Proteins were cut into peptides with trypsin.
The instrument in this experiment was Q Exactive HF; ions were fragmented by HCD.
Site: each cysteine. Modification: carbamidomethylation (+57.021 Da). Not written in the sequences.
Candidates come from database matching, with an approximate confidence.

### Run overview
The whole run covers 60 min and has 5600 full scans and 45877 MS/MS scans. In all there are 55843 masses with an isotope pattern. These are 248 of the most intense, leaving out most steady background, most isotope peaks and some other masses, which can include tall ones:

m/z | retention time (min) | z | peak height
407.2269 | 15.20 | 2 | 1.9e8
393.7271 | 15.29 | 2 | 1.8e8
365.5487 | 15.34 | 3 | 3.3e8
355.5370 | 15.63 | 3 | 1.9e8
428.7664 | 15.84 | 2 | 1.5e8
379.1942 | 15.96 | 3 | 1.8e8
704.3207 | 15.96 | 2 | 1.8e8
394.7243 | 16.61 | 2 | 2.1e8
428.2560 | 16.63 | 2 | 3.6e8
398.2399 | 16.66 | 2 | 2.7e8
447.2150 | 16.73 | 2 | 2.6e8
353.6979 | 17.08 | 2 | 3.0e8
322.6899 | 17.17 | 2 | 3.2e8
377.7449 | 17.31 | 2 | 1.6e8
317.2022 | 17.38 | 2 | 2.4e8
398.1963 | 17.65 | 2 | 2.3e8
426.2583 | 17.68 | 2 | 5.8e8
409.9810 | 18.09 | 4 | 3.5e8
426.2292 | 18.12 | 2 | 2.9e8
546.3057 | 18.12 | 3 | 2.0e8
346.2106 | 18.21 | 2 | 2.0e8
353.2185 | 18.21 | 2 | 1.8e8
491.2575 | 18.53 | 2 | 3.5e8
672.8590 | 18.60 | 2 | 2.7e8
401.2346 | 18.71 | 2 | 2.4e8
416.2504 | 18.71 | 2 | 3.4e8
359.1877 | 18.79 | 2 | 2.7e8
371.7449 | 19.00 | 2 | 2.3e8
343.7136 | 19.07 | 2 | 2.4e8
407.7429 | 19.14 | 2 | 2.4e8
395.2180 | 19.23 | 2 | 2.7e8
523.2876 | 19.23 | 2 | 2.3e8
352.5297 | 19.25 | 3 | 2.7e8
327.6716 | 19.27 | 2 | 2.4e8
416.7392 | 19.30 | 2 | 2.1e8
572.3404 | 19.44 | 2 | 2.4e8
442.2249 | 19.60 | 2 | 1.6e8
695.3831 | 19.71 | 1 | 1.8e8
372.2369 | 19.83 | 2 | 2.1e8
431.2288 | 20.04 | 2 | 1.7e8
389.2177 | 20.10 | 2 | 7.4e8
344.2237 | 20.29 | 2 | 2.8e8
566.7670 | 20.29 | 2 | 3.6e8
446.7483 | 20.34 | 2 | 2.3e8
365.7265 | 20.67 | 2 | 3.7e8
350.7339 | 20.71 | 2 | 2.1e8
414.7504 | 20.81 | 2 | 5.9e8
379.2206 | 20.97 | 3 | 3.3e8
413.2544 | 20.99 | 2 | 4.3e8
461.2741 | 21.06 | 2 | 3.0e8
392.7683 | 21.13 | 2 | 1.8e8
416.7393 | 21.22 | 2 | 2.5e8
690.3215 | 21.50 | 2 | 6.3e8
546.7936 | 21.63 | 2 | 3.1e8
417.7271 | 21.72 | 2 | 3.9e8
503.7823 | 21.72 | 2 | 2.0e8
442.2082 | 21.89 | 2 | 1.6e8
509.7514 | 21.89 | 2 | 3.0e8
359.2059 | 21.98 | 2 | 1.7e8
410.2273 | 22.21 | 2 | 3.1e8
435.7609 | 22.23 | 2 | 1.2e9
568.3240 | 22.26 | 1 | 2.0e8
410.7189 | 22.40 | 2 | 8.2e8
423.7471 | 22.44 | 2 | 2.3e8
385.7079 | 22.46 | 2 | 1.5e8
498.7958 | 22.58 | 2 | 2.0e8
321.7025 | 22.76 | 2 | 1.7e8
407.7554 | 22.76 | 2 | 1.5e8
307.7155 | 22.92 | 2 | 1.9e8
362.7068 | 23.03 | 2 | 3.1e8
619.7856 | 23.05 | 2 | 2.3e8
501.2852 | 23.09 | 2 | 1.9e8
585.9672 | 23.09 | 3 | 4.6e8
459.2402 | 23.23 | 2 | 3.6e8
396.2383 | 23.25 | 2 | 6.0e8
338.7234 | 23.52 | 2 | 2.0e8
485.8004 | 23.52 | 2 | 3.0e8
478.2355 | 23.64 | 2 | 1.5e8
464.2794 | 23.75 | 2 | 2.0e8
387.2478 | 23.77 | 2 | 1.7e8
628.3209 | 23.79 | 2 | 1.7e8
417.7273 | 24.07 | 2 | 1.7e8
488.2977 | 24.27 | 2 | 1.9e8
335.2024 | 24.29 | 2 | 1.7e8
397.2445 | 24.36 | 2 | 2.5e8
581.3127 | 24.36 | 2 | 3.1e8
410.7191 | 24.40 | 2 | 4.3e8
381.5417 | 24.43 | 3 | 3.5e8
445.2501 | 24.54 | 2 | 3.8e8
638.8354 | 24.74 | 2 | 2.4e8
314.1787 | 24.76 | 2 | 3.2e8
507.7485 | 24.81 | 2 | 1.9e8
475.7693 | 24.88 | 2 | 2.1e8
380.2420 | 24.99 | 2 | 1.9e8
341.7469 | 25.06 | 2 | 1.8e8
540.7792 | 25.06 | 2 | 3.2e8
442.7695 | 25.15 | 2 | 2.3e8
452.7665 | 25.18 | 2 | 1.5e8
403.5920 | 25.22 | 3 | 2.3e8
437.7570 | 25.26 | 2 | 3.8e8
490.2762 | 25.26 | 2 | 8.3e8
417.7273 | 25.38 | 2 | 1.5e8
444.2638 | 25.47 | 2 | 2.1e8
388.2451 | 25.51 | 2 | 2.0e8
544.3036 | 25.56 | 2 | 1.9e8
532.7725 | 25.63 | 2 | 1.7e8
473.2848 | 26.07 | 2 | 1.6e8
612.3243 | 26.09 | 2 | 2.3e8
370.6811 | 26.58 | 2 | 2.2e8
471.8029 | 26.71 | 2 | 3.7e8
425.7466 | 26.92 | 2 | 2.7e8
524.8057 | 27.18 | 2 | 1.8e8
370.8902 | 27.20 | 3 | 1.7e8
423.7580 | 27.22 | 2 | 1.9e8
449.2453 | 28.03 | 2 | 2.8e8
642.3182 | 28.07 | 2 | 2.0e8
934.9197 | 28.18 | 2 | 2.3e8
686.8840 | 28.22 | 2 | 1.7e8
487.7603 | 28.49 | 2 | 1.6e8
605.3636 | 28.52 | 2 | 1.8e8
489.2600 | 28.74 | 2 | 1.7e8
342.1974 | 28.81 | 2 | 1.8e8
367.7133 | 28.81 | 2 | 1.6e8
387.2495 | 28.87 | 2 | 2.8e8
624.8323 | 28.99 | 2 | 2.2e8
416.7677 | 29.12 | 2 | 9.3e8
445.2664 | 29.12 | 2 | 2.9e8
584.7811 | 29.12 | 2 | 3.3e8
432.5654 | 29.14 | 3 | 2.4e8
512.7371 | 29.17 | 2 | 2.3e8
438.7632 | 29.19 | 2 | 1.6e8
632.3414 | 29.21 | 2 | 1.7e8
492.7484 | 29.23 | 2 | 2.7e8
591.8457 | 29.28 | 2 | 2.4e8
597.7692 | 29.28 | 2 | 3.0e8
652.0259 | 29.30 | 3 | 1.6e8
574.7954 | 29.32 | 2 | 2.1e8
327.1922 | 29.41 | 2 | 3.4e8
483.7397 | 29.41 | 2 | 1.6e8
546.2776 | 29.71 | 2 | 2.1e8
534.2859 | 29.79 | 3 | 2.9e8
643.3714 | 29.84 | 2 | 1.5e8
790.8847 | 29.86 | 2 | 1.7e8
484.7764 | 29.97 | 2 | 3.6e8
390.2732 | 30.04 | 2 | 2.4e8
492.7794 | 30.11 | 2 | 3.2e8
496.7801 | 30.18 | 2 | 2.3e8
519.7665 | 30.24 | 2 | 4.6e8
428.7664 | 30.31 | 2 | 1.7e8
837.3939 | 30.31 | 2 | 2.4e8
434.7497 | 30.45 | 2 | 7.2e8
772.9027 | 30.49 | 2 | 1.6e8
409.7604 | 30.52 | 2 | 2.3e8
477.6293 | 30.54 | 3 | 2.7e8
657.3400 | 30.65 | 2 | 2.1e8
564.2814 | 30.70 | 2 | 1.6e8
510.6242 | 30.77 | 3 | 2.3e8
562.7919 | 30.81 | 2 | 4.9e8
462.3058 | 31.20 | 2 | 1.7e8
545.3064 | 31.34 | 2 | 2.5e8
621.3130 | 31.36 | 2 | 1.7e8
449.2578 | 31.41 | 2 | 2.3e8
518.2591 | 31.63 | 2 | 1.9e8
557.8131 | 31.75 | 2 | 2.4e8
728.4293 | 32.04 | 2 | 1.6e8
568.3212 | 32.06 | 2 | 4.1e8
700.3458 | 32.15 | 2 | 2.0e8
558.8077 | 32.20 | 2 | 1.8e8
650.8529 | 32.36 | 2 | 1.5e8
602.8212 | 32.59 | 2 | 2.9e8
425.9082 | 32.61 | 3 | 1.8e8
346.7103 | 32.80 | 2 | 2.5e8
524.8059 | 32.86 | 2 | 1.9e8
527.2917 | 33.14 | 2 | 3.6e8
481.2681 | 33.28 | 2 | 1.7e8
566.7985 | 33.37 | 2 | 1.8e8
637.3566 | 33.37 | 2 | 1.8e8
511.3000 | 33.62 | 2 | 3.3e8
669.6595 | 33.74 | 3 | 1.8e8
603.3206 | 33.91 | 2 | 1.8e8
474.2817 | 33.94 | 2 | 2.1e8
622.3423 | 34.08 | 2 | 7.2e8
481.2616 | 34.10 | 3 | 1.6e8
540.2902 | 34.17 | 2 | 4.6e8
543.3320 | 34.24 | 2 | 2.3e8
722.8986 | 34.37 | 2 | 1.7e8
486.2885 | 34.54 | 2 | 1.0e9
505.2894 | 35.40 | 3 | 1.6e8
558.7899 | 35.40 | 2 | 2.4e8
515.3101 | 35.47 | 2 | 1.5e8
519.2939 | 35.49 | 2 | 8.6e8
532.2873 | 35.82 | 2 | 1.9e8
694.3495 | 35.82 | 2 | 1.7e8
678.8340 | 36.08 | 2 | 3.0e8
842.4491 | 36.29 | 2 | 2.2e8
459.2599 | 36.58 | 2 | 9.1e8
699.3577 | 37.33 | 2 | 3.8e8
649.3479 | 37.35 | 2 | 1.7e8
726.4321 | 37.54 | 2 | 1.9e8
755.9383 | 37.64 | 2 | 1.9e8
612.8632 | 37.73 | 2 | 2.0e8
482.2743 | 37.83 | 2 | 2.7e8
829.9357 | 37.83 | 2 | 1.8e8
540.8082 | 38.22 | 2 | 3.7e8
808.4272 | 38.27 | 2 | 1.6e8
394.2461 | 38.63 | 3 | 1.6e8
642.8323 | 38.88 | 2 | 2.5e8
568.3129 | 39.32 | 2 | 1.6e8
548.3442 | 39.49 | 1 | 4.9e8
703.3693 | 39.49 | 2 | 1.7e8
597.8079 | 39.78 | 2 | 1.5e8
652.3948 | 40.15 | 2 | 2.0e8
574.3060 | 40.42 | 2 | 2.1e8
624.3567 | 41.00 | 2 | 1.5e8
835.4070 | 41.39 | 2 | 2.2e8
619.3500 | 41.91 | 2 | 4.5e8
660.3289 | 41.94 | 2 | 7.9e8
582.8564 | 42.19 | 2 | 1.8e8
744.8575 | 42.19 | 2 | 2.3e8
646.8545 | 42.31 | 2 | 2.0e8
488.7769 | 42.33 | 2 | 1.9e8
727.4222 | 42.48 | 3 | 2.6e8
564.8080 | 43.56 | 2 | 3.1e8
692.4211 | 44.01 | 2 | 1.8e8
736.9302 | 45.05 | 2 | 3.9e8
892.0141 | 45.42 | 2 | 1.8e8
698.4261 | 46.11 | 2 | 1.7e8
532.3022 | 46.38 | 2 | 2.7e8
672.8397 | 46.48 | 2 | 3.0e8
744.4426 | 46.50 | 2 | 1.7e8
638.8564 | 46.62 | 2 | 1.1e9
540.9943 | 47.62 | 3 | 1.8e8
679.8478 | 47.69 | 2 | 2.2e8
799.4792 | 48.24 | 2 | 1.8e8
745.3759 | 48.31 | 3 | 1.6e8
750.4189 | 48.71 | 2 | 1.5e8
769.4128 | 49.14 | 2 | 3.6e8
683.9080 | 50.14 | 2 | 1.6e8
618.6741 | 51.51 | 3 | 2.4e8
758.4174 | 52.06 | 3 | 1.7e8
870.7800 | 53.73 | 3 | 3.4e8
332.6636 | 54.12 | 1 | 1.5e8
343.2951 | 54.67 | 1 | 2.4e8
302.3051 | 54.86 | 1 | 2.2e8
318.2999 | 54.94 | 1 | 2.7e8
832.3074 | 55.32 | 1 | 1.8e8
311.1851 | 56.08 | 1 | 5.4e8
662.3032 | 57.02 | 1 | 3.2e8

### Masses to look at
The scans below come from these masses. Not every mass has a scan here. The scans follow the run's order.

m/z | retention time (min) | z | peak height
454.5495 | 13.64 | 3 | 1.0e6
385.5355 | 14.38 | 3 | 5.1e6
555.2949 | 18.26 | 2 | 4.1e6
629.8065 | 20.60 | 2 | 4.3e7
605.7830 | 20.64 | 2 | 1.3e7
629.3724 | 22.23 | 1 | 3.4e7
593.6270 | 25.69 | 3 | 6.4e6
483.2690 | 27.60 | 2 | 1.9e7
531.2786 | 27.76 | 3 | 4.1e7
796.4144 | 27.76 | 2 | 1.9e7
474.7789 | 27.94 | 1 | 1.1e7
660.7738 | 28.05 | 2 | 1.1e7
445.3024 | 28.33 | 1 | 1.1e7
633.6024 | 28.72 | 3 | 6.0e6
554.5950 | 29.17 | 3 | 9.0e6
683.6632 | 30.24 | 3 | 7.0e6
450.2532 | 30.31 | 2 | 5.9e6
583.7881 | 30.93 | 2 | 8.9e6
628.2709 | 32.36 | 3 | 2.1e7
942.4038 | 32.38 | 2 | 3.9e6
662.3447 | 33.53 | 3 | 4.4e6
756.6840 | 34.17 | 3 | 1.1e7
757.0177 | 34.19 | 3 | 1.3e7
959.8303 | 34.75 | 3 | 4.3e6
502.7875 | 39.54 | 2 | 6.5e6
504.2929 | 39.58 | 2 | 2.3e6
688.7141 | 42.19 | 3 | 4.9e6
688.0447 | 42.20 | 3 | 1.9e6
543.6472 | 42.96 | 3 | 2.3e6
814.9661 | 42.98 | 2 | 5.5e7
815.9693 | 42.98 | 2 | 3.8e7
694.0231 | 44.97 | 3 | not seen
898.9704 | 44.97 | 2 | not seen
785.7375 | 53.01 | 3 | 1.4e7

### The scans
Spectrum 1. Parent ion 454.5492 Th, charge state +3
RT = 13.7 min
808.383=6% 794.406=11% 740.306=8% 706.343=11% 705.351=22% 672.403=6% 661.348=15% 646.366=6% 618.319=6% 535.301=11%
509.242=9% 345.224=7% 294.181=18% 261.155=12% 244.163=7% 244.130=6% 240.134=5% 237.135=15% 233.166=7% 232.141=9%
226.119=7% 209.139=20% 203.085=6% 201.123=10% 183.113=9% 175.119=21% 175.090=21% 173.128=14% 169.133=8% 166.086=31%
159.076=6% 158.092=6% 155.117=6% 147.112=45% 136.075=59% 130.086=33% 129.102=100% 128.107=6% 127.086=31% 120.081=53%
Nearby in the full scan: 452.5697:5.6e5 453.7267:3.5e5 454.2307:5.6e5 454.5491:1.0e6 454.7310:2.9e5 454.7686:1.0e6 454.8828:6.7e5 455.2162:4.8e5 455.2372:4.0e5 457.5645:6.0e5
Explained peaks: y1 147.112; y2 294.181; y6 740.306; b4 509.242; y1-H2O 129.102; y1-NH3 130.086; b2-H2O 240.134; F immonium 120.081
Leading candidate: KENHLSDEDFK - 0.90

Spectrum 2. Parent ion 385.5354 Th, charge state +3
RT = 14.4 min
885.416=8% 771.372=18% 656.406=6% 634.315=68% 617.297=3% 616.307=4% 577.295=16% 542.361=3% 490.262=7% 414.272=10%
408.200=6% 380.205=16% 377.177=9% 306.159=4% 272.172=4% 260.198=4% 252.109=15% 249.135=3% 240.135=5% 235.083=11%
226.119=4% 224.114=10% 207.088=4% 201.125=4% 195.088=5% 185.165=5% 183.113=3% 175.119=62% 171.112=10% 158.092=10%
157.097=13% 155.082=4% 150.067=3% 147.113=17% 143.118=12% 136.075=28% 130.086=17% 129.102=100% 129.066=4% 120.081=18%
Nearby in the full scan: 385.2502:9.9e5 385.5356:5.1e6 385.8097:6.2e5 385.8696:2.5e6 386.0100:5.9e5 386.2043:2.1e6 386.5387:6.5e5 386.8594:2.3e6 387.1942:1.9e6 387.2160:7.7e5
Explained peaks: y1 175.119; y3 377.177; y4 490.262; y5 577.295; y6 634.315; y7 771.372; y8 885.416; b2 171.112; y1-NH3 158.092; y6-H2O 616.307; a2 143.118; internal GV-CO 129.102; internal GV 157.097; internal SL-H2O 183.113; internal HG 195.088; internal SL 201.125; internal NH-CO 224.114; internal NH 252.109; internal GVNH 408.200
Leading candidate: IGVNHGSLSDR - 0.99

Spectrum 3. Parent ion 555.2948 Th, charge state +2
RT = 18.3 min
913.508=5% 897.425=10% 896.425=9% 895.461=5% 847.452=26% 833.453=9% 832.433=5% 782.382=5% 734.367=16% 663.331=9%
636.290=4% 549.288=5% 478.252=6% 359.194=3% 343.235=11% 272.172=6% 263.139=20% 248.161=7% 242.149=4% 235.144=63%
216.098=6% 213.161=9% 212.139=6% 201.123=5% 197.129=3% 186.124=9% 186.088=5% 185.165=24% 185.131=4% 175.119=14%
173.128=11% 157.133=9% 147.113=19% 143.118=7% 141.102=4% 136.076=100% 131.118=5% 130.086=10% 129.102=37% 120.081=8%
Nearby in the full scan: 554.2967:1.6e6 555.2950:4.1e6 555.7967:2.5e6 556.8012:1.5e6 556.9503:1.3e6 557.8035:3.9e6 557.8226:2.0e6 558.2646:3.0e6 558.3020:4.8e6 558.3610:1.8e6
Explained peaks: y1 147.113; y2 248.161; y4 478.252; y5 549.288; y6 663.331; y7 734.367; y8 847.452; b2 263.139; y1-H2O 129.102; y1-NH3 130.086; y3-H2O 359.194; a2 235.144; internal VL-CO 185.165; internal AN 186.088; internal VL 213.161; Y immonium 136.076
Leading candidate: YVLANATETK - 0.99

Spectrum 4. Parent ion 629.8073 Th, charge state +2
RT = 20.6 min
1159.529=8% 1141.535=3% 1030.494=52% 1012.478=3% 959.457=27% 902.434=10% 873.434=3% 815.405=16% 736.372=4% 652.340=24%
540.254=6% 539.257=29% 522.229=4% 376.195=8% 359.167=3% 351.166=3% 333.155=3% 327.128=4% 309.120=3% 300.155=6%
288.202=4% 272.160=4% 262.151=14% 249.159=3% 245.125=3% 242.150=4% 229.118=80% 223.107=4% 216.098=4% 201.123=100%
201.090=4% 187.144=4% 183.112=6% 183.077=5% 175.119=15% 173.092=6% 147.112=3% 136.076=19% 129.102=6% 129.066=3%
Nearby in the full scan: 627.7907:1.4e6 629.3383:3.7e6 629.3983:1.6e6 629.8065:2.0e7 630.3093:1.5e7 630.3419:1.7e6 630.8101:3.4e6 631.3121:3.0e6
Explained peaks: y1 175.119; y2 262.151; y3 376.195; y4 539.257; y5 652.340; y6 815.405; y7 902.434; y8 959.457; y9 1030.494; y10 1159.529; b2 229.118; b3 300.155; y2-NH3 245.125; y3-NH3 359.167; y4-NH3 522.229; y9-H2O 1012.478; y10-H2O 1141.535; a2 201.123; a3 272.160; internal AG 129.066; internal AGS 216.098; Y immonium 136.076
Leading candidate: VEAGSYIYNSR - 0.99

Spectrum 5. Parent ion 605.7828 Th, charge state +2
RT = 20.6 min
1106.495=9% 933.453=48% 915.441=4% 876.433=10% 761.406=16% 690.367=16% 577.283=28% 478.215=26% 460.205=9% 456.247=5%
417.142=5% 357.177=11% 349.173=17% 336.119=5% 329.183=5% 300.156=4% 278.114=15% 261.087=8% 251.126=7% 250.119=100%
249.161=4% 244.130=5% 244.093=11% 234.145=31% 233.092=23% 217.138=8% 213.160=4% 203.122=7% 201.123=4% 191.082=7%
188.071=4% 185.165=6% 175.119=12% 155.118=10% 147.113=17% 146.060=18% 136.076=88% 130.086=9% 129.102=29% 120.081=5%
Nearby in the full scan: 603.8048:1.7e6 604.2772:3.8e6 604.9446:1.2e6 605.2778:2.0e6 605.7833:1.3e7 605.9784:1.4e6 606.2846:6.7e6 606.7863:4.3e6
Explained peaks: y1 147.113; y2 234.145; y3 349.173; y4 478.215; y5 577.283; y6 690.367; y7 761.406; y8 876.433; y9 933.453; b2 278.114; y1-H2O 129.102; y1-NH3 130.086; y4-H2O 460.205; y9-H2O 915.441; b2-NH3 261.087; a2 250.119; internal LV-CO 185.165; internal LV 213.160; internal GDA 244.093; internal DAL 300.156; internal YGD 336.119; internal GDAL 357.177; Y immonium 136.076
Leading candidate: NYGDALVEDSK - 0.99

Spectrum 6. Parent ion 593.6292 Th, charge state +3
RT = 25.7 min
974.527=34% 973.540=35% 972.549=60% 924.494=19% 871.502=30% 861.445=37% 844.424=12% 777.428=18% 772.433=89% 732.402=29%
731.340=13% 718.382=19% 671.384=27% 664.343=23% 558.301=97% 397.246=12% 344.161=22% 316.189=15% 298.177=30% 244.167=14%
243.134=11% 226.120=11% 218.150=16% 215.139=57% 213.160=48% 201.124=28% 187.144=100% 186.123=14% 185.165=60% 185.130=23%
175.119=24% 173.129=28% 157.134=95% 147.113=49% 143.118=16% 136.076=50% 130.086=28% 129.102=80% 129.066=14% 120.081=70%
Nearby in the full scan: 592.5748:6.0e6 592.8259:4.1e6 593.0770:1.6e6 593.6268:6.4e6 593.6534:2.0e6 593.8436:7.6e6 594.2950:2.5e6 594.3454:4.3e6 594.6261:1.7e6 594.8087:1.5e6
Explained peaks: y1 147.113; y2 218.150; y6 664.343; y7 777.428; y8 924.494; b2 185.130; y1-H2O 129.102; y1-NH3 130.086; y2-NH3 201.124; a2 157.134; F immonium 120.081
Leading candidate: ALQCGTSHFLGQNFAK - 0.90

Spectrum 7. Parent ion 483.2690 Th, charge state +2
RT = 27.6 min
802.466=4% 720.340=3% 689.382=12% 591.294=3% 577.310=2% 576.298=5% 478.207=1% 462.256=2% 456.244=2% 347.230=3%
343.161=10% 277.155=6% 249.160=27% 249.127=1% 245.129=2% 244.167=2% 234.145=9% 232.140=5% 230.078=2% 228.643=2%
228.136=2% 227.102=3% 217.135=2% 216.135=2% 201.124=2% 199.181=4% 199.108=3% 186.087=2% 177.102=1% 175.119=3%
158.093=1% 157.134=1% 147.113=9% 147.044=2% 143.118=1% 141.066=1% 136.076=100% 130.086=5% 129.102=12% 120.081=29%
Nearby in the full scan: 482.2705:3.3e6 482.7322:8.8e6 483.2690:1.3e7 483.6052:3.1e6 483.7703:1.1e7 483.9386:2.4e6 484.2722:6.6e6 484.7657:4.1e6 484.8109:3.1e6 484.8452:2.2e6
Explained peaks: y1 147.113; y2 234.145; y3 347.230; y4 462.256; y5 576.298; y6 689.382; y7 802.466; b2 277.155; y1-H2O 129.102; y1-NH3 130.086; y2-H2O 216.135; a2 249.160; internal LS 201.124; internal LN 228.136; internal ND 230.078; internal LND 343.161; internal LLND 456.244; Y immonium 136.076
Leading candidate: YLLNDLSK - 0.99

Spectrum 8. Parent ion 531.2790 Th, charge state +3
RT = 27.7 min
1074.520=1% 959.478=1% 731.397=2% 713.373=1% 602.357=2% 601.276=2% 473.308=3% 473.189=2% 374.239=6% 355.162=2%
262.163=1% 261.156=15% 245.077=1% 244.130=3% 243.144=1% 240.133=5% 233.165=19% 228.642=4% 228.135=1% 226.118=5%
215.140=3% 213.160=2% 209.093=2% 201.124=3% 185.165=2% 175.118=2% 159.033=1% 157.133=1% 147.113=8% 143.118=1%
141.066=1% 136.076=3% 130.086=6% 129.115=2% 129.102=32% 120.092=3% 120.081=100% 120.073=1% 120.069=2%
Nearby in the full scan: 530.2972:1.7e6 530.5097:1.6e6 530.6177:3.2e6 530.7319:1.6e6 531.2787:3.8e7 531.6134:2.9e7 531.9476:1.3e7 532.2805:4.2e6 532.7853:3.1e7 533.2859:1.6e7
Explained peaks: y1 147.113; y3 374.239; y4 473.308; y5 602.357; y6 731.397; y9 1074.520; b2 261.156; y1-H2O 129.102; y1-NH3 130.086; y2-NH3 244.130; y4-NH3 2+ 228.642; y6-H2O 713.373; b2-H2O 243.144; b10-NH3 2+ 601.276; a2 233.165; internal VL-CO 185.165; internal VL 213.160; internal LN 228.135; internal DE 245.077; internal DLDE 473.189; F immonium 120.081
Leading candidate: FLEKDLDEEVLNK - 0.99

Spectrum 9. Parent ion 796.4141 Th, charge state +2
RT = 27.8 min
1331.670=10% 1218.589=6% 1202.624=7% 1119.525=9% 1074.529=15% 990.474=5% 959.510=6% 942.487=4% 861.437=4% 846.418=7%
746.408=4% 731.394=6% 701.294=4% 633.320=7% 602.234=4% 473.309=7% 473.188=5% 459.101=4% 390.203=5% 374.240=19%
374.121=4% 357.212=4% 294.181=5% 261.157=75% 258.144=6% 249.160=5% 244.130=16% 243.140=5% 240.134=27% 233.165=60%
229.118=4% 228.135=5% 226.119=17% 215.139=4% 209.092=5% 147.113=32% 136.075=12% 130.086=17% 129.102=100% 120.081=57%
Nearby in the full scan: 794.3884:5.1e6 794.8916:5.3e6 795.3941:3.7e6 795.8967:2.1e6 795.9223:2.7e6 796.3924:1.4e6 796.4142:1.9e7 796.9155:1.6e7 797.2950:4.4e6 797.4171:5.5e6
Same neutral mass as scan 8, in a different charge state and at about the same time. Shared peaks include that scan's b2, y1, y3, y4, y6 and y9.
Explained peaks: y1 147.113; y3 374.240; y4 473.309; y6 731.394; y7 846.418; y8 959.510; y9 1074.529; y10 1202.624; b2 261.157; b3 390.203; b5 633.320; b6 746.408; b7 861.437; b8 990.474; b9 1119.525; b10 1218.589; b11 1331.670; y1-H2O 129.102; y1-NH3 130.086; y2-NH3 244.130; y3-NH3 357.212; y8-NH3 942.487; a2 233.165; internal LN 228.135; internal DL 229.118; internal EK-H2O 240.134; internal EK 258.144; internal DEE 374.121; internal DLDE 473.188; F immonium 120.081
Leading candidate: FLEKDLDEEVLNK - 0.99

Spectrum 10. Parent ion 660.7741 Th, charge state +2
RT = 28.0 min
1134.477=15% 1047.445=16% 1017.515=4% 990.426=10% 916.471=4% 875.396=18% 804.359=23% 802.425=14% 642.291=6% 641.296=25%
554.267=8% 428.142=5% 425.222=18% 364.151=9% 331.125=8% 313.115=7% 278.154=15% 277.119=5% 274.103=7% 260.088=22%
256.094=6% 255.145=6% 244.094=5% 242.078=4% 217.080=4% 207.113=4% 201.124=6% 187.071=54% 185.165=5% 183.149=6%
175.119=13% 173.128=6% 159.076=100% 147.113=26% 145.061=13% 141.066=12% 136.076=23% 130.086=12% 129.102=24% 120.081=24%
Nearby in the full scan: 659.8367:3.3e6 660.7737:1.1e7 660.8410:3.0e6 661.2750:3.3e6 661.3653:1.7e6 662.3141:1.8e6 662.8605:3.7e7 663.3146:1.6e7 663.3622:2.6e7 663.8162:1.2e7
Explained peaks: y1 147.113; y2 278.154; y3 425.222; y4 554.267; y5 641.296; y6 804.359; y7 875.396; y8 990.426; y9 1047.445; y10 1134.477; b2 187.071; b3 274.103; b4 331.125; y1-H2O 129.102; y1-NH3 130.086; b3-H2O 256.094; b4-H2O 313.115; b5-H2O 428.142; a2 159.076; internal SG 145.061; internal SE 217.080; internal SGD-H2O 242.078; internal GDA 244.094; internal SGD 260.088; internal EF 277.119; internal SEF 364.151; F immonium 120.081; Y immonium 136.076
Leading candidate: DASGDAYSEFMK - 0.99

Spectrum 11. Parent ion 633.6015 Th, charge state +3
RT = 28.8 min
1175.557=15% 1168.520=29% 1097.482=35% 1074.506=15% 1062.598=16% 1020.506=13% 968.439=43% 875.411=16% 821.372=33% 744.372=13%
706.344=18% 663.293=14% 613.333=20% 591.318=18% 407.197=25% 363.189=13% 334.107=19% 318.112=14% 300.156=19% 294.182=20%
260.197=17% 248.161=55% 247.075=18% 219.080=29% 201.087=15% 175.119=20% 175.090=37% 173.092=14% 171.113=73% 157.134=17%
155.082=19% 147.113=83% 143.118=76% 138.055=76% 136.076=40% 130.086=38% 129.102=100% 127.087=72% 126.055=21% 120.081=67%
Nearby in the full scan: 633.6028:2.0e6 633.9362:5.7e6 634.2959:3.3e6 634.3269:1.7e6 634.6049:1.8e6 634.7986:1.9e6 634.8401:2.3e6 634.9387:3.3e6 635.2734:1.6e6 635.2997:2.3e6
Explained peaks: y1 147.113; y2 248.161; y3 363.189; y5 613.333; y6 744.372; y7 875.411; y9 1074.506; y10 1175.557; b2 219.080; b3 334.107; y1-H2O 129.102; y1-NH3 130.086; y3-H2O 2+ 173.092; b2-CH4SO 155.082
Leading candidate: AM(+15.99)DMMQTAQMMHIDTK - 0.85; alternatively AMDMM(+15.99)QTAQMMHIDTK - 0.05; alternatively AMDM(+15.99)MQTAQMMHIDTK - 0.05
The doubt is over which residue is modified.
Likely also present: VAEFDDALMEK/2 at m/z 634.30, with b2 171.113; b3 300.156; y3 407.197; y5 591.318; y6 706.344; y7 821.372; y8 968.439; y9 1097.482; y10 1168.520

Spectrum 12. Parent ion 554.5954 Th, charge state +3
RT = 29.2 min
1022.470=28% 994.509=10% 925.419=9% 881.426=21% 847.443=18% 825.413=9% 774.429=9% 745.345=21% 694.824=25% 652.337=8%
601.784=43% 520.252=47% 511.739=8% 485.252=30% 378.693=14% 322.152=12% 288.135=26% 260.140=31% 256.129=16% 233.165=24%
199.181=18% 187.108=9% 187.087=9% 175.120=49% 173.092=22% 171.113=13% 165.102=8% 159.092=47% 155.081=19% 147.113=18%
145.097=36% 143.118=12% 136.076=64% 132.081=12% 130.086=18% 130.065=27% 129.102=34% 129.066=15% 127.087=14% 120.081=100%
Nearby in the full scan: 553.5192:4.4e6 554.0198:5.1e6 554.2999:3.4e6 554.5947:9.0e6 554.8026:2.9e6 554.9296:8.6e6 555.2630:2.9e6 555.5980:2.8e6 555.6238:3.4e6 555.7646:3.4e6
Explained peaks: y1 175.120; y3 485.252; y5 2+ 378.693; y8 2+ 520.252; y9 2+ 601.784; y10 2+ 694.824; y11 2+ 745.345; b2 173.092; y7-NH3 925.419; y8-NH3 1022.470; y8-NH3 2+ 511.739; b2-H2O 155.081; b3-H2O 256.129; a2 145.097; internal TW-CO 260.140; internal TW 288.135; F immonium 120.081; Y immonium 136.076; W immonium 159.092
Leading candidate: ATTWYPADRDYFR - 0.99

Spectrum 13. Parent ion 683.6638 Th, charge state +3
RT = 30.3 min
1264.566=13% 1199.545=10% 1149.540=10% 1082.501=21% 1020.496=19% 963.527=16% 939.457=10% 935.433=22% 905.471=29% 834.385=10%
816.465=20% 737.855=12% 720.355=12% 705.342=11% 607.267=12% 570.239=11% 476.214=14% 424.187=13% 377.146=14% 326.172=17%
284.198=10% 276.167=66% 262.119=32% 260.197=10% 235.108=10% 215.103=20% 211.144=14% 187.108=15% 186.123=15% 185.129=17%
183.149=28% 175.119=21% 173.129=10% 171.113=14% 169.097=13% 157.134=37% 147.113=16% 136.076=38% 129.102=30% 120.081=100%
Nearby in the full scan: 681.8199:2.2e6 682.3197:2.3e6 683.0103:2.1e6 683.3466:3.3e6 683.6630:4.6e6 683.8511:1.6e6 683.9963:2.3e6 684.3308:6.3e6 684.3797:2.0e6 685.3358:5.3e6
Explained peaks: y1 175.119; y2 276.167; y5 607.267; y6 720.355; y8 905.471; y9 1020.496; y10 1149.540; y11 1264.566; y13 2+ 737.855; b2 215.103; b4 476.214; a2 187.108; internal PL-CO 183.149; internal GK 186.123; internal PL 211.144; internal FN 262.119; internal PLD 326.172; internal DFN 377.146; internal PLDEN(+0.98) 570.239; F immonium 120.081
Leading candidate: VDFNVPLDEN(+0.98)GKITDDTR - 0.99

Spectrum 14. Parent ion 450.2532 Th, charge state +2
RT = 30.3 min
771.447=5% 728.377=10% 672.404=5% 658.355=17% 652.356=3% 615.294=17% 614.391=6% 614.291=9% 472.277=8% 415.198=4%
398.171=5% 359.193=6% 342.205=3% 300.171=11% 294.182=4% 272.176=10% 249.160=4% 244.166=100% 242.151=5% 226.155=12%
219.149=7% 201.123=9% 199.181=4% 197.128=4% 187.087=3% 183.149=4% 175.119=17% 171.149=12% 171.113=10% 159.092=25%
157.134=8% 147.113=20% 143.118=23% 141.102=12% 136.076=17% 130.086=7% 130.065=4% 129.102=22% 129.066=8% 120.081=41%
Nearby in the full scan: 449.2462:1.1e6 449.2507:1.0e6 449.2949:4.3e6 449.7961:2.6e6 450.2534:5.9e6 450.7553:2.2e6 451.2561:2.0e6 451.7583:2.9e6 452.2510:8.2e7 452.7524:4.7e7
Explained peaks: y1 147.113; y2 244.166; y3 359.193; y4 472.277; y5 658.355; y6 771.447; b2 129.066; b3 242.151; y1-H2O 129.102; y1-NH3 130.086; y2-H2O 226.155; internal LW-CO 272.176; internal LW 300.171; internal WLD 415.198; W immonium 159.092
Leading candidate: GALWLDPK - 0.99

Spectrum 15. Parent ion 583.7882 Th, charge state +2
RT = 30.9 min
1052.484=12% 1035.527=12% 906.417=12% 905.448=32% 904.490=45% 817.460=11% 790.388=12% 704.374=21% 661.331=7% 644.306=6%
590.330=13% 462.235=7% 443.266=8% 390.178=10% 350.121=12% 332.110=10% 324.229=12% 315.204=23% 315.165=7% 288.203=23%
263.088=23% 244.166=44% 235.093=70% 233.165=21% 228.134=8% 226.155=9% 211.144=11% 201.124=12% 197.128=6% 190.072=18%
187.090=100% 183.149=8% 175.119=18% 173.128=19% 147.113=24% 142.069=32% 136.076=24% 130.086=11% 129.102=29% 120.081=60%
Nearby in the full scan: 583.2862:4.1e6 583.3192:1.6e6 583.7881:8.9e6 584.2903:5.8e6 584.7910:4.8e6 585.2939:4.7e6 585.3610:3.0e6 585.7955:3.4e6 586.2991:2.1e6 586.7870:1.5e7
Explained peaks: y1 147.113; y2 244.166; y3 315.204; y4 443.266; y5 590.330; y6 704.374; y7 817.460; y8 904.490; y9 1035.527; b2 263.088; b3 350.121; y1-H2O 129.102; y1-NH3 130.086; y2-H2O 226.155; b3-H2O 332.110; a2 235.093; internal SL-CO 173.128; internal SL 201.124; internal LN 228.134; internal SLN 315.165; internal NFQ 390.178; internal SLNF 462.235; F immonium 120.081
Leading candidate: MMSLNFQAPK - 0.99

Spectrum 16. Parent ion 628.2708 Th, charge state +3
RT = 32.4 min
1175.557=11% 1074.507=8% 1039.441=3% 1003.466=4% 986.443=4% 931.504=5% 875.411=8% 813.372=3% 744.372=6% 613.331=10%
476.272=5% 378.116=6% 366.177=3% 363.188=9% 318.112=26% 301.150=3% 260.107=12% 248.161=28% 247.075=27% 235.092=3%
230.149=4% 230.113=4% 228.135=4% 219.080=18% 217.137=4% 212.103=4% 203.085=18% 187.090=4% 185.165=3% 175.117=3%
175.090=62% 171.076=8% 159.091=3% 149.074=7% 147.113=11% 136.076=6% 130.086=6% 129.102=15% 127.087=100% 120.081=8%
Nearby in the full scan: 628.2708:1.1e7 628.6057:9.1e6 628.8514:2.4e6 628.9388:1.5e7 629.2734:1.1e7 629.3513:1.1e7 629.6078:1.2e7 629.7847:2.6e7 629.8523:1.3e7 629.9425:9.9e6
Relative to scan 11, this peptide measures about 15.99 Da lighter. The peaks in common include scan 11's y1, y2, y3, y5, y6, y7, y9 and y10. Shifted by that mass: that scan's b2 to 203.085, b3 to 318.112.
Explained peaks: y1 147.113; y2 248.161; y3 363.188; y4 476.272; y5 613.331; y6 744.372; y7 875.411; y8 1003.466; y9 1074.507; y10 1175.557; b2 203.085; b3 318.112; y1-H2O 129.102; y1-NH3 130.086; y2-H2O 230.149; y8-NH3 986.443; a2 175.090; internal QT-H2O 212.103; internal MD-CO 219.080; internal QT 230.113; internal MD 247.075; internal MQ 260.107; internal QTA 301.150; internal HID 366.177; internal MDM 378.116
Leading candidate: AMDMMQTAQMMHIDTK - 0.99

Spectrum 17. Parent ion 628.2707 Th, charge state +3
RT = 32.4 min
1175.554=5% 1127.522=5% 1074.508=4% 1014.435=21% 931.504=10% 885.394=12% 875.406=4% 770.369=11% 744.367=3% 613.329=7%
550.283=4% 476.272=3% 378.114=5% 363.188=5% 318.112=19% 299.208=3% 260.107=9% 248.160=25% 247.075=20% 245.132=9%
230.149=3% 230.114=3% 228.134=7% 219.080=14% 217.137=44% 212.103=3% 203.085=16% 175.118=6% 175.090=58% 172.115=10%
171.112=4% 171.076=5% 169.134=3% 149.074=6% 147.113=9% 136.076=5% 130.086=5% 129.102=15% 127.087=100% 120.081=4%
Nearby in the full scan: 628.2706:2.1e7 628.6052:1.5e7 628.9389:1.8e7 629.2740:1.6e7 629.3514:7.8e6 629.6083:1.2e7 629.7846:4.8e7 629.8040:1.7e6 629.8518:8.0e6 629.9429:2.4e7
Same precursor as scan 16 and at about the same time. The peaks in common include scan 16's y2, y3, y4, y5, y6, y7, y9 and y10.
Explained peaks: y1 147.113; y2 248.160; y3 363.188; y4 476.272; y5 613.329; y6 744.367; y7 875.406; y9 1074.508; y10 1175.554; b2 203.085; b3 318.112; y1-H2O 129.102; y1-NH3 130.086; y2-H2O 230.149; a2 175.090; internal MDM 378.114
Leading candidate: AMDMMQTAQMMHIDTK - 0.99

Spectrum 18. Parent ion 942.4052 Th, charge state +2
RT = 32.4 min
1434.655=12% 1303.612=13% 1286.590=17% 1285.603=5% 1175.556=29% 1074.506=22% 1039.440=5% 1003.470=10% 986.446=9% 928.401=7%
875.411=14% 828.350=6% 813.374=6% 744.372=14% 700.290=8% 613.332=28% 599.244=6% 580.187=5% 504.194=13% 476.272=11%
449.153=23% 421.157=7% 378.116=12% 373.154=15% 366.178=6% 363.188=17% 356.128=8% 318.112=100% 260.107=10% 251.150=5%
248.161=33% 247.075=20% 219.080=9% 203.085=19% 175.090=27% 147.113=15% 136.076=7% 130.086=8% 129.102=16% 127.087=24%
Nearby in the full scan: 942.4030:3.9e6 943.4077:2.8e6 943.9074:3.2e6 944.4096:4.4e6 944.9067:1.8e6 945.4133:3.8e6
Explained peaks: y1 147.113; y2 248.161; y3 363.188; y4 476.272; y5 613.332; y6 744.372; y7 875.411; y8 1003.470; y9 1074.506; y10 1175.556; y11 1303.612; y12 1434.655; b2 203.085; b3 318.112; b4 449.153; y1-H2O 129.102; y1-NH3 130.086; y8-NH3 986.446; y11-H2O 1285.603; y11-NH3 1286.590; a2 175.090; a4 421.157; internal MD-CO 219.080; internal MD 247.075; internal HI 251.150; internal MQ 260.107; internal HID 366.178; internal MDM 378.116
Leading candidate: AMDMMQTAQMMHIDTK picked at isotope +1 - 0.99

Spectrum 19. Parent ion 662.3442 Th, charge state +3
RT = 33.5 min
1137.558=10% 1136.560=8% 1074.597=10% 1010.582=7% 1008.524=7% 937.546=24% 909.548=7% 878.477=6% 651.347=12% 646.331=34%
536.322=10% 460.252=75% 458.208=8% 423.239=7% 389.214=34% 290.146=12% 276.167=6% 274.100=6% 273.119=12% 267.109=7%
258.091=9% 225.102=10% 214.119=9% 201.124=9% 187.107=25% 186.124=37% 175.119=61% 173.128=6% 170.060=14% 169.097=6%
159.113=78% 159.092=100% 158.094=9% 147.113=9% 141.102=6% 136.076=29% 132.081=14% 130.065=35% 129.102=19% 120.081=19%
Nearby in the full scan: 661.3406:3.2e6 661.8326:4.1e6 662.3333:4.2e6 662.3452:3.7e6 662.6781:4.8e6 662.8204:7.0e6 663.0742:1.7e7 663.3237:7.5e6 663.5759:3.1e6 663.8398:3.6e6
Explained peaks: y1 147.113; b2 214.119; y1-H2O 129.102; a2 186.124
Leading candidate: NVPCTVIEAGPCVVTQIK - 0.60
Likely also present: GDTVVRPVLHEFYSDEGTWAVDR/4 at m/z 662.82, with y1 175.119; y2 290.146; y3 389.214; y4 460.252; y5 646.331; b9 937.546

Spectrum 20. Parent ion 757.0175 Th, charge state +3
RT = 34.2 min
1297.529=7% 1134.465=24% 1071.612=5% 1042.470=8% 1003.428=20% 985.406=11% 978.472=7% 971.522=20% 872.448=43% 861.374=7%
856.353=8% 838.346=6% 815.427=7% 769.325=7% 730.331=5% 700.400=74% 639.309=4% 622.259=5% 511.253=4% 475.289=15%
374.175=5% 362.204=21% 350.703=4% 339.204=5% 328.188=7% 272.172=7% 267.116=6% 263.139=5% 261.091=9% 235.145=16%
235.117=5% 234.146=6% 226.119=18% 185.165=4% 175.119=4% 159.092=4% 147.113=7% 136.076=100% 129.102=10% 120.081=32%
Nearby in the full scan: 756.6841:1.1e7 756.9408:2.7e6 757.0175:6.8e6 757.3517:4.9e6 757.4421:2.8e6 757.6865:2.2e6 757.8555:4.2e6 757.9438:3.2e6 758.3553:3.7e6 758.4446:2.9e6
Explained peaks: y1 147.113; y2 234.146; y4 362.204; y5 475.289; y7 700.400; y7 2+ 350.703; y8 815.427; y9 872.448; y10 971.522; b6 622.259; b7 769.325; b8 856.353; b9 1003.428; b10 1134.465; b11 1297.529; y1-H2O 129.102; b8-H2O 838.346; internal PQ 226.119; internal PH 235.117; internal YV-CO 235.145; internal YV 263.139; internal PQI 339.204; internal PHNFSF 730.331; F immonium 120.081; Y immonium 136.076
Leading candidate: TGDPHNFSFMYVGDPQIGASK picked at isotope +1 - 0.99

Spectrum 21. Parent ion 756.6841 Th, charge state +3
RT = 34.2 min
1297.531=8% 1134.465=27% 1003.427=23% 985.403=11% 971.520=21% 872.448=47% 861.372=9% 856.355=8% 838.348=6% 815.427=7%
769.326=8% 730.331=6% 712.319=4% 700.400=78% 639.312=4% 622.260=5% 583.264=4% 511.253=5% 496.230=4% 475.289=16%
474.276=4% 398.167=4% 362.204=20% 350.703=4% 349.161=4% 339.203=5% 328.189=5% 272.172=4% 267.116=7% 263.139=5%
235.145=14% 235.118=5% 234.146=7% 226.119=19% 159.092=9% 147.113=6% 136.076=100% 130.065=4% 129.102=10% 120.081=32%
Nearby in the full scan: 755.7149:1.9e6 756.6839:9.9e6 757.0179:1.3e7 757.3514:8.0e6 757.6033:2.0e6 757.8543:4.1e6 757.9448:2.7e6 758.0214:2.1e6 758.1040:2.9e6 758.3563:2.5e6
Explained peaks: y1 147.113; y2 234.146; y4 362.204; y5 475.289; y7 700.400; y7 2+ 350.703; y8 815.427; y9 872.448; y10 971.520; b6 622.260; b7 769.326; b8 856.355; b9 1003.427; b10 1134.465; b11 1297.531; y1-H2O 129.102; b8-H2O 838.348; internal PQ 226.119; internal PH 235.118; internal YV-CO 235.145; internal YV 263.139; internal PQI 339.203; internal PHN 349.161; internal GDPQ 398.167; internal PHNF 496.230; internal PHNFS 583.264; internal PHNFSF 730.331; F immonium 120.081; Y immonium 136.076
Leading candidate: TGDPHNFSFMYVGDPQIGASK - 0.99

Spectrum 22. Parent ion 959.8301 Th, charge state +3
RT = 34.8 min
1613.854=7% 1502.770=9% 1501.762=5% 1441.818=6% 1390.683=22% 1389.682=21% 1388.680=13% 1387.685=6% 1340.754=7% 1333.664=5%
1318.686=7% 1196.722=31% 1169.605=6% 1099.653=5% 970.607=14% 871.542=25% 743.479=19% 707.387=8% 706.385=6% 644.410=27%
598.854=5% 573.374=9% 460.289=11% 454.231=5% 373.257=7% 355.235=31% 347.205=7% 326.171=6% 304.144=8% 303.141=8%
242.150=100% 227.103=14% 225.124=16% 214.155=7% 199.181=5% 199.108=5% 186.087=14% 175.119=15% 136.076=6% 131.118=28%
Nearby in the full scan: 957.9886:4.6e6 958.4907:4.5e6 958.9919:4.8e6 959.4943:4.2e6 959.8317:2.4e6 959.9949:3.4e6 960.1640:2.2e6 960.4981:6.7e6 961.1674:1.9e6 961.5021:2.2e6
Explained peaks: y1 175.119; y3 347.205; y4 460.289; y5 573.374; y6 644.410; y7 743.479; y8 871.542; y9 970.607; y10 1099.653; y11 2+ 598.854; y13 1340.754; y16 1613.854; b2 242.150; b3 355.235; b2-NH3 225.124; a2 214.155; internal NA 186.087; internal PE-CO 199.108; internal PE 227.103; internal PEV 326.171; internal PEVQ 454.231
Leading candidate: LQIIQDNATHEGDTGSPEVQVAILTAR picked at isotope +1 - 0.50; alternatively LQIIQDNATHEGDTGSPEVQVALLTAR picked at isotope +1 - 0.50
These differ only by I and L, which have the same mass.

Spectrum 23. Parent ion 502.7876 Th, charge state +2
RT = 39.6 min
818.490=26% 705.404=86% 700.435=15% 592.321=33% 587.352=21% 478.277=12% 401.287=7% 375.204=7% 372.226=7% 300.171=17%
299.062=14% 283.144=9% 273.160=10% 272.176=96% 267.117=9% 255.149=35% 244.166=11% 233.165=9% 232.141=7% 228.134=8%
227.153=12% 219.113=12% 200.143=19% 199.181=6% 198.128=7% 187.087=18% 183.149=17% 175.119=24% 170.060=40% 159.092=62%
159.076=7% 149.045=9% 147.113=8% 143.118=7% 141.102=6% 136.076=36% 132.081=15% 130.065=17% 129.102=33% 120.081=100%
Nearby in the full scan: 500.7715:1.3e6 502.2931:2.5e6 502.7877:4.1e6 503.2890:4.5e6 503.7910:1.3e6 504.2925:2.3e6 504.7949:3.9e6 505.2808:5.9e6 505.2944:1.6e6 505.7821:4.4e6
Explained peaks: y1 175.119; y2 232.141; y4 478.277; y5 592.321; y6 705.404; y7 818.490; b2 300.171; a2 272.176; internal IN 228.134; internal INF 375.204; F immonium 120.081; W immonium 159.092
Leading candidate: WIINFVGR - 0.99

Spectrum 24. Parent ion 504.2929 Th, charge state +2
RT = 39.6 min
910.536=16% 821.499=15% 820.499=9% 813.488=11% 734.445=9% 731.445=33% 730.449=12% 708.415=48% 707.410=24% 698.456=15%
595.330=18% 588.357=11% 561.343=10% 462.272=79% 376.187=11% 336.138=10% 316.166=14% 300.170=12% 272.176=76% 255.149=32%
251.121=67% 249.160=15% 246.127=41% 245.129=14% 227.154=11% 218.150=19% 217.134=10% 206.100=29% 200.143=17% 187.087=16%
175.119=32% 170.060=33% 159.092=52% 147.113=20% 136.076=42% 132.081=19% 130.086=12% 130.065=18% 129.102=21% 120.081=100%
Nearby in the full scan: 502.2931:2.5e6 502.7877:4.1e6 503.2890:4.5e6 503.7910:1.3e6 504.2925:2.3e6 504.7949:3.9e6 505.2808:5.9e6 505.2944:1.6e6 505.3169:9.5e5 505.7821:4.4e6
Explained peaks: nothing assigned
Leading candidate: not identified

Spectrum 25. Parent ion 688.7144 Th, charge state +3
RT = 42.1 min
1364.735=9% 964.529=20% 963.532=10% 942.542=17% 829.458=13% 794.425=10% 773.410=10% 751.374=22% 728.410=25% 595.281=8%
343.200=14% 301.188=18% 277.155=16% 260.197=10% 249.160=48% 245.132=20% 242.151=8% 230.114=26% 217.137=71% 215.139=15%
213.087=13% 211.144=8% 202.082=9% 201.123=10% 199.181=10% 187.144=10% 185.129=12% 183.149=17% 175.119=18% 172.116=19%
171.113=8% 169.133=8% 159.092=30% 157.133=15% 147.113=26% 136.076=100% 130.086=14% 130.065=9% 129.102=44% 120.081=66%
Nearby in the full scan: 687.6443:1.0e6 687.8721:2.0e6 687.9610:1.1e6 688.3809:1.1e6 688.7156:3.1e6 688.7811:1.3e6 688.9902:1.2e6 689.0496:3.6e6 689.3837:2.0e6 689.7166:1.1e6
Explained peaks: nothing assigned
Leading candidate: not identified

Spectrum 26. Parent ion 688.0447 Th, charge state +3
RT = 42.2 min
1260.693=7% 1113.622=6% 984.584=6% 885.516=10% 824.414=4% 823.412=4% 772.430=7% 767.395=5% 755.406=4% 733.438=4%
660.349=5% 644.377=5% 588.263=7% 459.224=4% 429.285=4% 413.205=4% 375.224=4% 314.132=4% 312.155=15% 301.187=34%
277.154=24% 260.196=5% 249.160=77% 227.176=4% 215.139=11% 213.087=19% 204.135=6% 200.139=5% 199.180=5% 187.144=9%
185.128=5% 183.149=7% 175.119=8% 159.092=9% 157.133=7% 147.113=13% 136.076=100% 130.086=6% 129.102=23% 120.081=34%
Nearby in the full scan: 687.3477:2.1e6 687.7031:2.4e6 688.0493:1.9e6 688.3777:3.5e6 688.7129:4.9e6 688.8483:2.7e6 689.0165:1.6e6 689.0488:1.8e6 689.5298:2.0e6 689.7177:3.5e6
Explained peaks: y1 147.113; y2 204.135; y3 301.187; y4 429.285; y6 644.377; y7 772.430; y8 885.516; y9 984.584; y10 1113.622; y11 1260.693; b2 277.154; y1-H2O 129.102; y1-NH3 130.086; y7-NH3 755.406; a2 249.160; internal IT-CO 187.144; internal II-CO 199.180; internal PD 213.087; internal IT 215.139; internal II 227.176; internal PDV 312.155; internal TPD 314.132; internal TPDV 413.205; internal PDVF 459.224; internal PDVFE 588.263; F immonium 120.081; Y immonium 136.076
Leading candidate: YIITPDVFEVLQNTKPGK - 0.99

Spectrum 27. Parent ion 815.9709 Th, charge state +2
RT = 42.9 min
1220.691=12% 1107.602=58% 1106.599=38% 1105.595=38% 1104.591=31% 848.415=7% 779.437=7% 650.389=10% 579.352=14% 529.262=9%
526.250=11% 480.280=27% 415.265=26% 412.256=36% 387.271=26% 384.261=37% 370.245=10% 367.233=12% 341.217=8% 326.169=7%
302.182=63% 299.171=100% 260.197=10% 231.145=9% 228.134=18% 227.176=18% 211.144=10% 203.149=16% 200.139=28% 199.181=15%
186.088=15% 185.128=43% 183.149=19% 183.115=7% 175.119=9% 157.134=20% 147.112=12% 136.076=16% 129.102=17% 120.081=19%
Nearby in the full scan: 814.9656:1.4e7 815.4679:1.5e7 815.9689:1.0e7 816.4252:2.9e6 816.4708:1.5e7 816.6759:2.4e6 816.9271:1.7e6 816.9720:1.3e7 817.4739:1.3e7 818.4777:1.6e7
Explained peaks: y1 147.112; y2 260.197; y4 480.280; y5 579.352; y6 650.389; y7 779.437; y10 1104.591; b2 185.128; b3 299.171; b4 412.256; y1-H2O 129.102; a2 157.134; a4 384.261; internal AVG 228.134; internal PID 326.169; internal NII 341.217; internal PIDEA 526.250; Y immonium 136.076; y10 isotope 1105.595; y10 2nd isotope 1106.599
Leading candidate: LANIIPIDEAVGYLK picked at isotope +2 - 0.99

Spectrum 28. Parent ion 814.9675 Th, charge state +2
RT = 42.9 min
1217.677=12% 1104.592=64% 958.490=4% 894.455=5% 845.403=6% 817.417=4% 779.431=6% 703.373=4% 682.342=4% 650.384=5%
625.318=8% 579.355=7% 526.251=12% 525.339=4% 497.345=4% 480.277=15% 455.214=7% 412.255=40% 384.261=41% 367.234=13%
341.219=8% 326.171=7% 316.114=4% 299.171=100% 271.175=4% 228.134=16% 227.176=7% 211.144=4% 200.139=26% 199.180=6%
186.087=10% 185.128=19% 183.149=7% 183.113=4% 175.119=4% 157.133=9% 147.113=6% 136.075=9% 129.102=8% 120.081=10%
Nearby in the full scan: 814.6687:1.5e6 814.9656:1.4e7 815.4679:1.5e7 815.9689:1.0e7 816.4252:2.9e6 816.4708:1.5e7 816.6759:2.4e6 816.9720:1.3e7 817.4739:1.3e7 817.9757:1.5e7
Explained peaks: y1 147.113; y4 480.277; y5 579.355; y6 650.384; y7 779.431; y8 894.455; y10 1104.592; y11 1217.677; b2 185.128; b3 299.171; b4 412.255; b5 525.339; y1-H2O 129.102; a2 157.133; a3 271.175; a4 384.261; a5 497.345; internal IP-CO 183.149; internal AN 186.087; internal II-CO 199.180; internal NI-CO 200.139; internal IP 211.144; internal II 227.176; internal NI 228.134; internal DEA 316.114; internal PID 326.171; internal NII 341.219; internal PIDE 455.214; internal PIDEA 526.251; internal PIDEAV 625.318; Y immonium 136.075
Leading candidate: LANIIPIDEAVGYLK - 0.99

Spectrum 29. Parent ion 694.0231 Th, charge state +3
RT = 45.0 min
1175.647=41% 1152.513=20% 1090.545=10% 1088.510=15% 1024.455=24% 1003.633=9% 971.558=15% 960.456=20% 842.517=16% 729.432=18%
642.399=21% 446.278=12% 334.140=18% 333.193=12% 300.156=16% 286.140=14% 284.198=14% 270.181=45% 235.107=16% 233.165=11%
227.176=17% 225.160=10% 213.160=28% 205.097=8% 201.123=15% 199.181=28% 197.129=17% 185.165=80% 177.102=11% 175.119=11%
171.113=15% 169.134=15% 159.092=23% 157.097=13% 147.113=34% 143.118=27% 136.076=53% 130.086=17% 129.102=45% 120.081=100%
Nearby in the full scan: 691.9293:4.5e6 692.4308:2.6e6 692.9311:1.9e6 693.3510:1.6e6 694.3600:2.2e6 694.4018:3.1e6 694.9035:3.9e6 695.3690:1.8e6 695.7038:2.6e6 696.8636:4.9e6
Explained peaks: y1 147.113; y8 1024.455; y10 1152.513; b2 157.097; b3 270.181; y1-NH3 130.086; y8-CH4SO 960.456; y10-CH4SO 1088.510; a2 129.102; internal GLL 284.198; internal LAD 300.156; internal ADF 334.140; F immonium 120.081
Leading candidate: VGLLLADFVGAPHFM(+15.99)DSFK - 0.90

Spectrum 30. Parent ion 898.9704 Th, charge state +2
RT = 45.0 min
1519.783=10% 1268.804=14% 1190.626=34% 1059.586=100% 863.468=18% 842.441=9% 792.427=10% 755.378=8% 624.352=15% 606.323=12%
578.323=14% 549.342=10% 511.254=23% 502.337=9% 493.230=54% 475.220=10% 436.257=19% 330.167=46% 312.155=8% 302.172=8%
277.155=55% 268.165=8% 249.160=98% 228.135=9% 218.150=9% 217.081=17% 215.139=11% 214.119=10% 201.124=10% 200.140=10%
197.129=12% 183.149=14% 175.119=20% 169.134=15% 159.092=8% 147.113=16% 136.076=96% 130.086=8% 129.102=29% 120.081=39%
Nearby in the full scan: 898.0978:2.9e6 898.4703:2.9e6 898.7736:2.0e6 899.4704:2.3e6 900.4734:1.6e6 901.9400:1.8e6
Explained peaks: y1 147.113; y2 218.150; y4 436.257; y5 549.342; y7 792.427; y8 863.468; y10 1059.586; y11 1190.626; y14 1519.783; b2 277.155; b4 493.230; y1-H2O 129.102; y1-NH3 130.086; y2-H2O 200.140; y2-NH3 201.124; b4-H2O 475.220; a2 249.160; internal PV-CO 169.134; internal PV 197.129; internal IT 215.139; internal TD 217.081; internal PVA 268.165; internal ITD-H2O 312.155; internal ITD 330.167; internal PVANE 511.254; F immonium 120.081; Y immonium 136.076
Leading candidate: YITDIMPVANEIFAAK picked at isotope +1 - 0.99

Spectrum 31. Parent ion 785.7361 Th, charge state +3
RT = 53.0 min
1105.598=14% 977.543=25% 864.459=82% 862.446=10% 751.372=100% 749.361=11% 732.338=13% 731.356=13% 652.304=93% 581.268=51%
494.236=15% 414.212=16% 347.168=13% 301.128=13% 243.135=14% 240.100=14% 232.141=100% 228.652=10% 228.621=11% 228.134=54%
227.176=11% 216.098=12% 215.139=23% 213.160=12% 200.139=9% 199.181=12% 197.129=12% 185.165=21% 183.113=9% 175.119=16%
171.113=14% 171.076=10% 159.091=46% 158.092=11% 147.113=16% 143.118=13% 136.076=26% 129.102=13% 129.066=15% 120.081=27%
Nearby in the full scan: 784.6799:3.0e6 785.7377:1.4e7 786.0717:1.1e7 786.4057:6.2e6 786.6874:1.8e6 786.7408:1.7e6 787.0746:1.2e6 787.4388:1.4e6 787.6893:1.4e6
Explained peaks: y1 175.119; y2 232.141; y3 347.168; y4 494.236; y5 581.268; y6 652.304; y7 751.372; y8 864.459; y9 977.543; y10 1105.598; b2 228.134; b3 414.212; b6 749.361; b7 862.446; y1-NH3 158.092; b6-H2O 731.356; b6-NH3 732.338; a2 200.139; internal VA-CO 143.118; internal VA 171.113; internal IV-CO 185.165; internal II-CO 199.181; internal IV 213.160; internal II 227.176; internal NW 301.128; F immonium 120.081; Y immonium 136.076; W immonium 159.091
Leading candidate: INWATYLASTEQIIVASFDGR - 0.99

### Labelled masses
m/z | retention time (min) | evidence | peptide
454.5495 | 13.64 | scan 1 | KENHLSDEDFK
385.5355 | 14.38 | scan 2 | IGVNHGSLSDR
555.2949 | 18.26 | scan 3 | YVLANATETK
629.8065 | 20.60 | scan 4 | VEAGSYIYNSR
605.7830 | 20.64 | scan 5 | NYGDALVEDSK
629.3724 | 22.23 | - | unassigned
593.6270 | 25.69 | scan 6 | ALQCGTSHFLGQNFAK
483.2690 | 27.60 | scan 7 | YLLNDLSK
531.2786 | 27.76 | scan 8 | FLEKDLDEEVLNK
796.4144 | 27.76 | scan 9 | FLEKDLDEEVLNK
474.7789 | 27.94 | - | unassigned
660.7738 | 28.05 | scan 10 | DASGDAYSEFMK
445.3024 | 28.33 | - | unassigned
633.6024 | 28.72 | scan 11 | AM(+15.99)DMMQTAQMMHIDTK (site uncertain)
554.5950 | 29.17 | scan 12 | ATTWYPADRDYFR
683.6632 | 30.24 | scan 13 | VDFNVPLDEN(+0.98)GKITDDTR
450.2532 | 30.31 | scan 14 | GALWLDPK
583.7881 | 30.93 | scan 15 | MMSLNFQAPK
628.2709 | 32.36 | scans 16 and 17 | AMDMMQTAQMMHIDTK
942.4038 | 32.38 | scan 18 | AMDMMQTAQMMHIDTK picked at isotope +1
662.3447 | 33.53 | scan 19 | NVPCTVIEAGPCVVTQIK (uncertain)
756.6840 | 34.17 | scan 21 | TGDPHNFSFMYVGDPQIGASK
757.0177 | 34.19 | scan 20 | TGDPHNFSFMYVGDPQIGASK picked at isotope +1
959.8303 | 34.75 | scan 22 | LQIIQDNATHEGDTGSPEVQVAILTAR picked at isotope +1 (I or L uncertain)
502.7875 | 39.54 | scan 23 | WIINFVGR
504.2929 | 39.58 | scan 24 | unassigned
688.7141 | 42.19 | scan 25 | unassigned
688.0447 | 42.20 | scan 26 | YIITPDVFEVLQNTKPGK
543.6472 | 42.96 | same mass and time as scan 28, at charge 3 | LANIIPIDEAVGYLK
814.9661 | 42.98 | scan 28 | LANIIPIDEAVGYLK
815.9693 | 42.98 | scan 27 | LANIIPIDEAVGYLK picked at isotope +2
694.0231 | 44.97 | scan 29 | VGLLLADFVGAPHFM(+15.99)DSFK
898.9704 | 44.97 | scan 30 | YITDIMPVANEIFAAK picked at isotope +1
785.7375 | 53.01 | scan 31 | INWATYLASTEQIIVASFDGR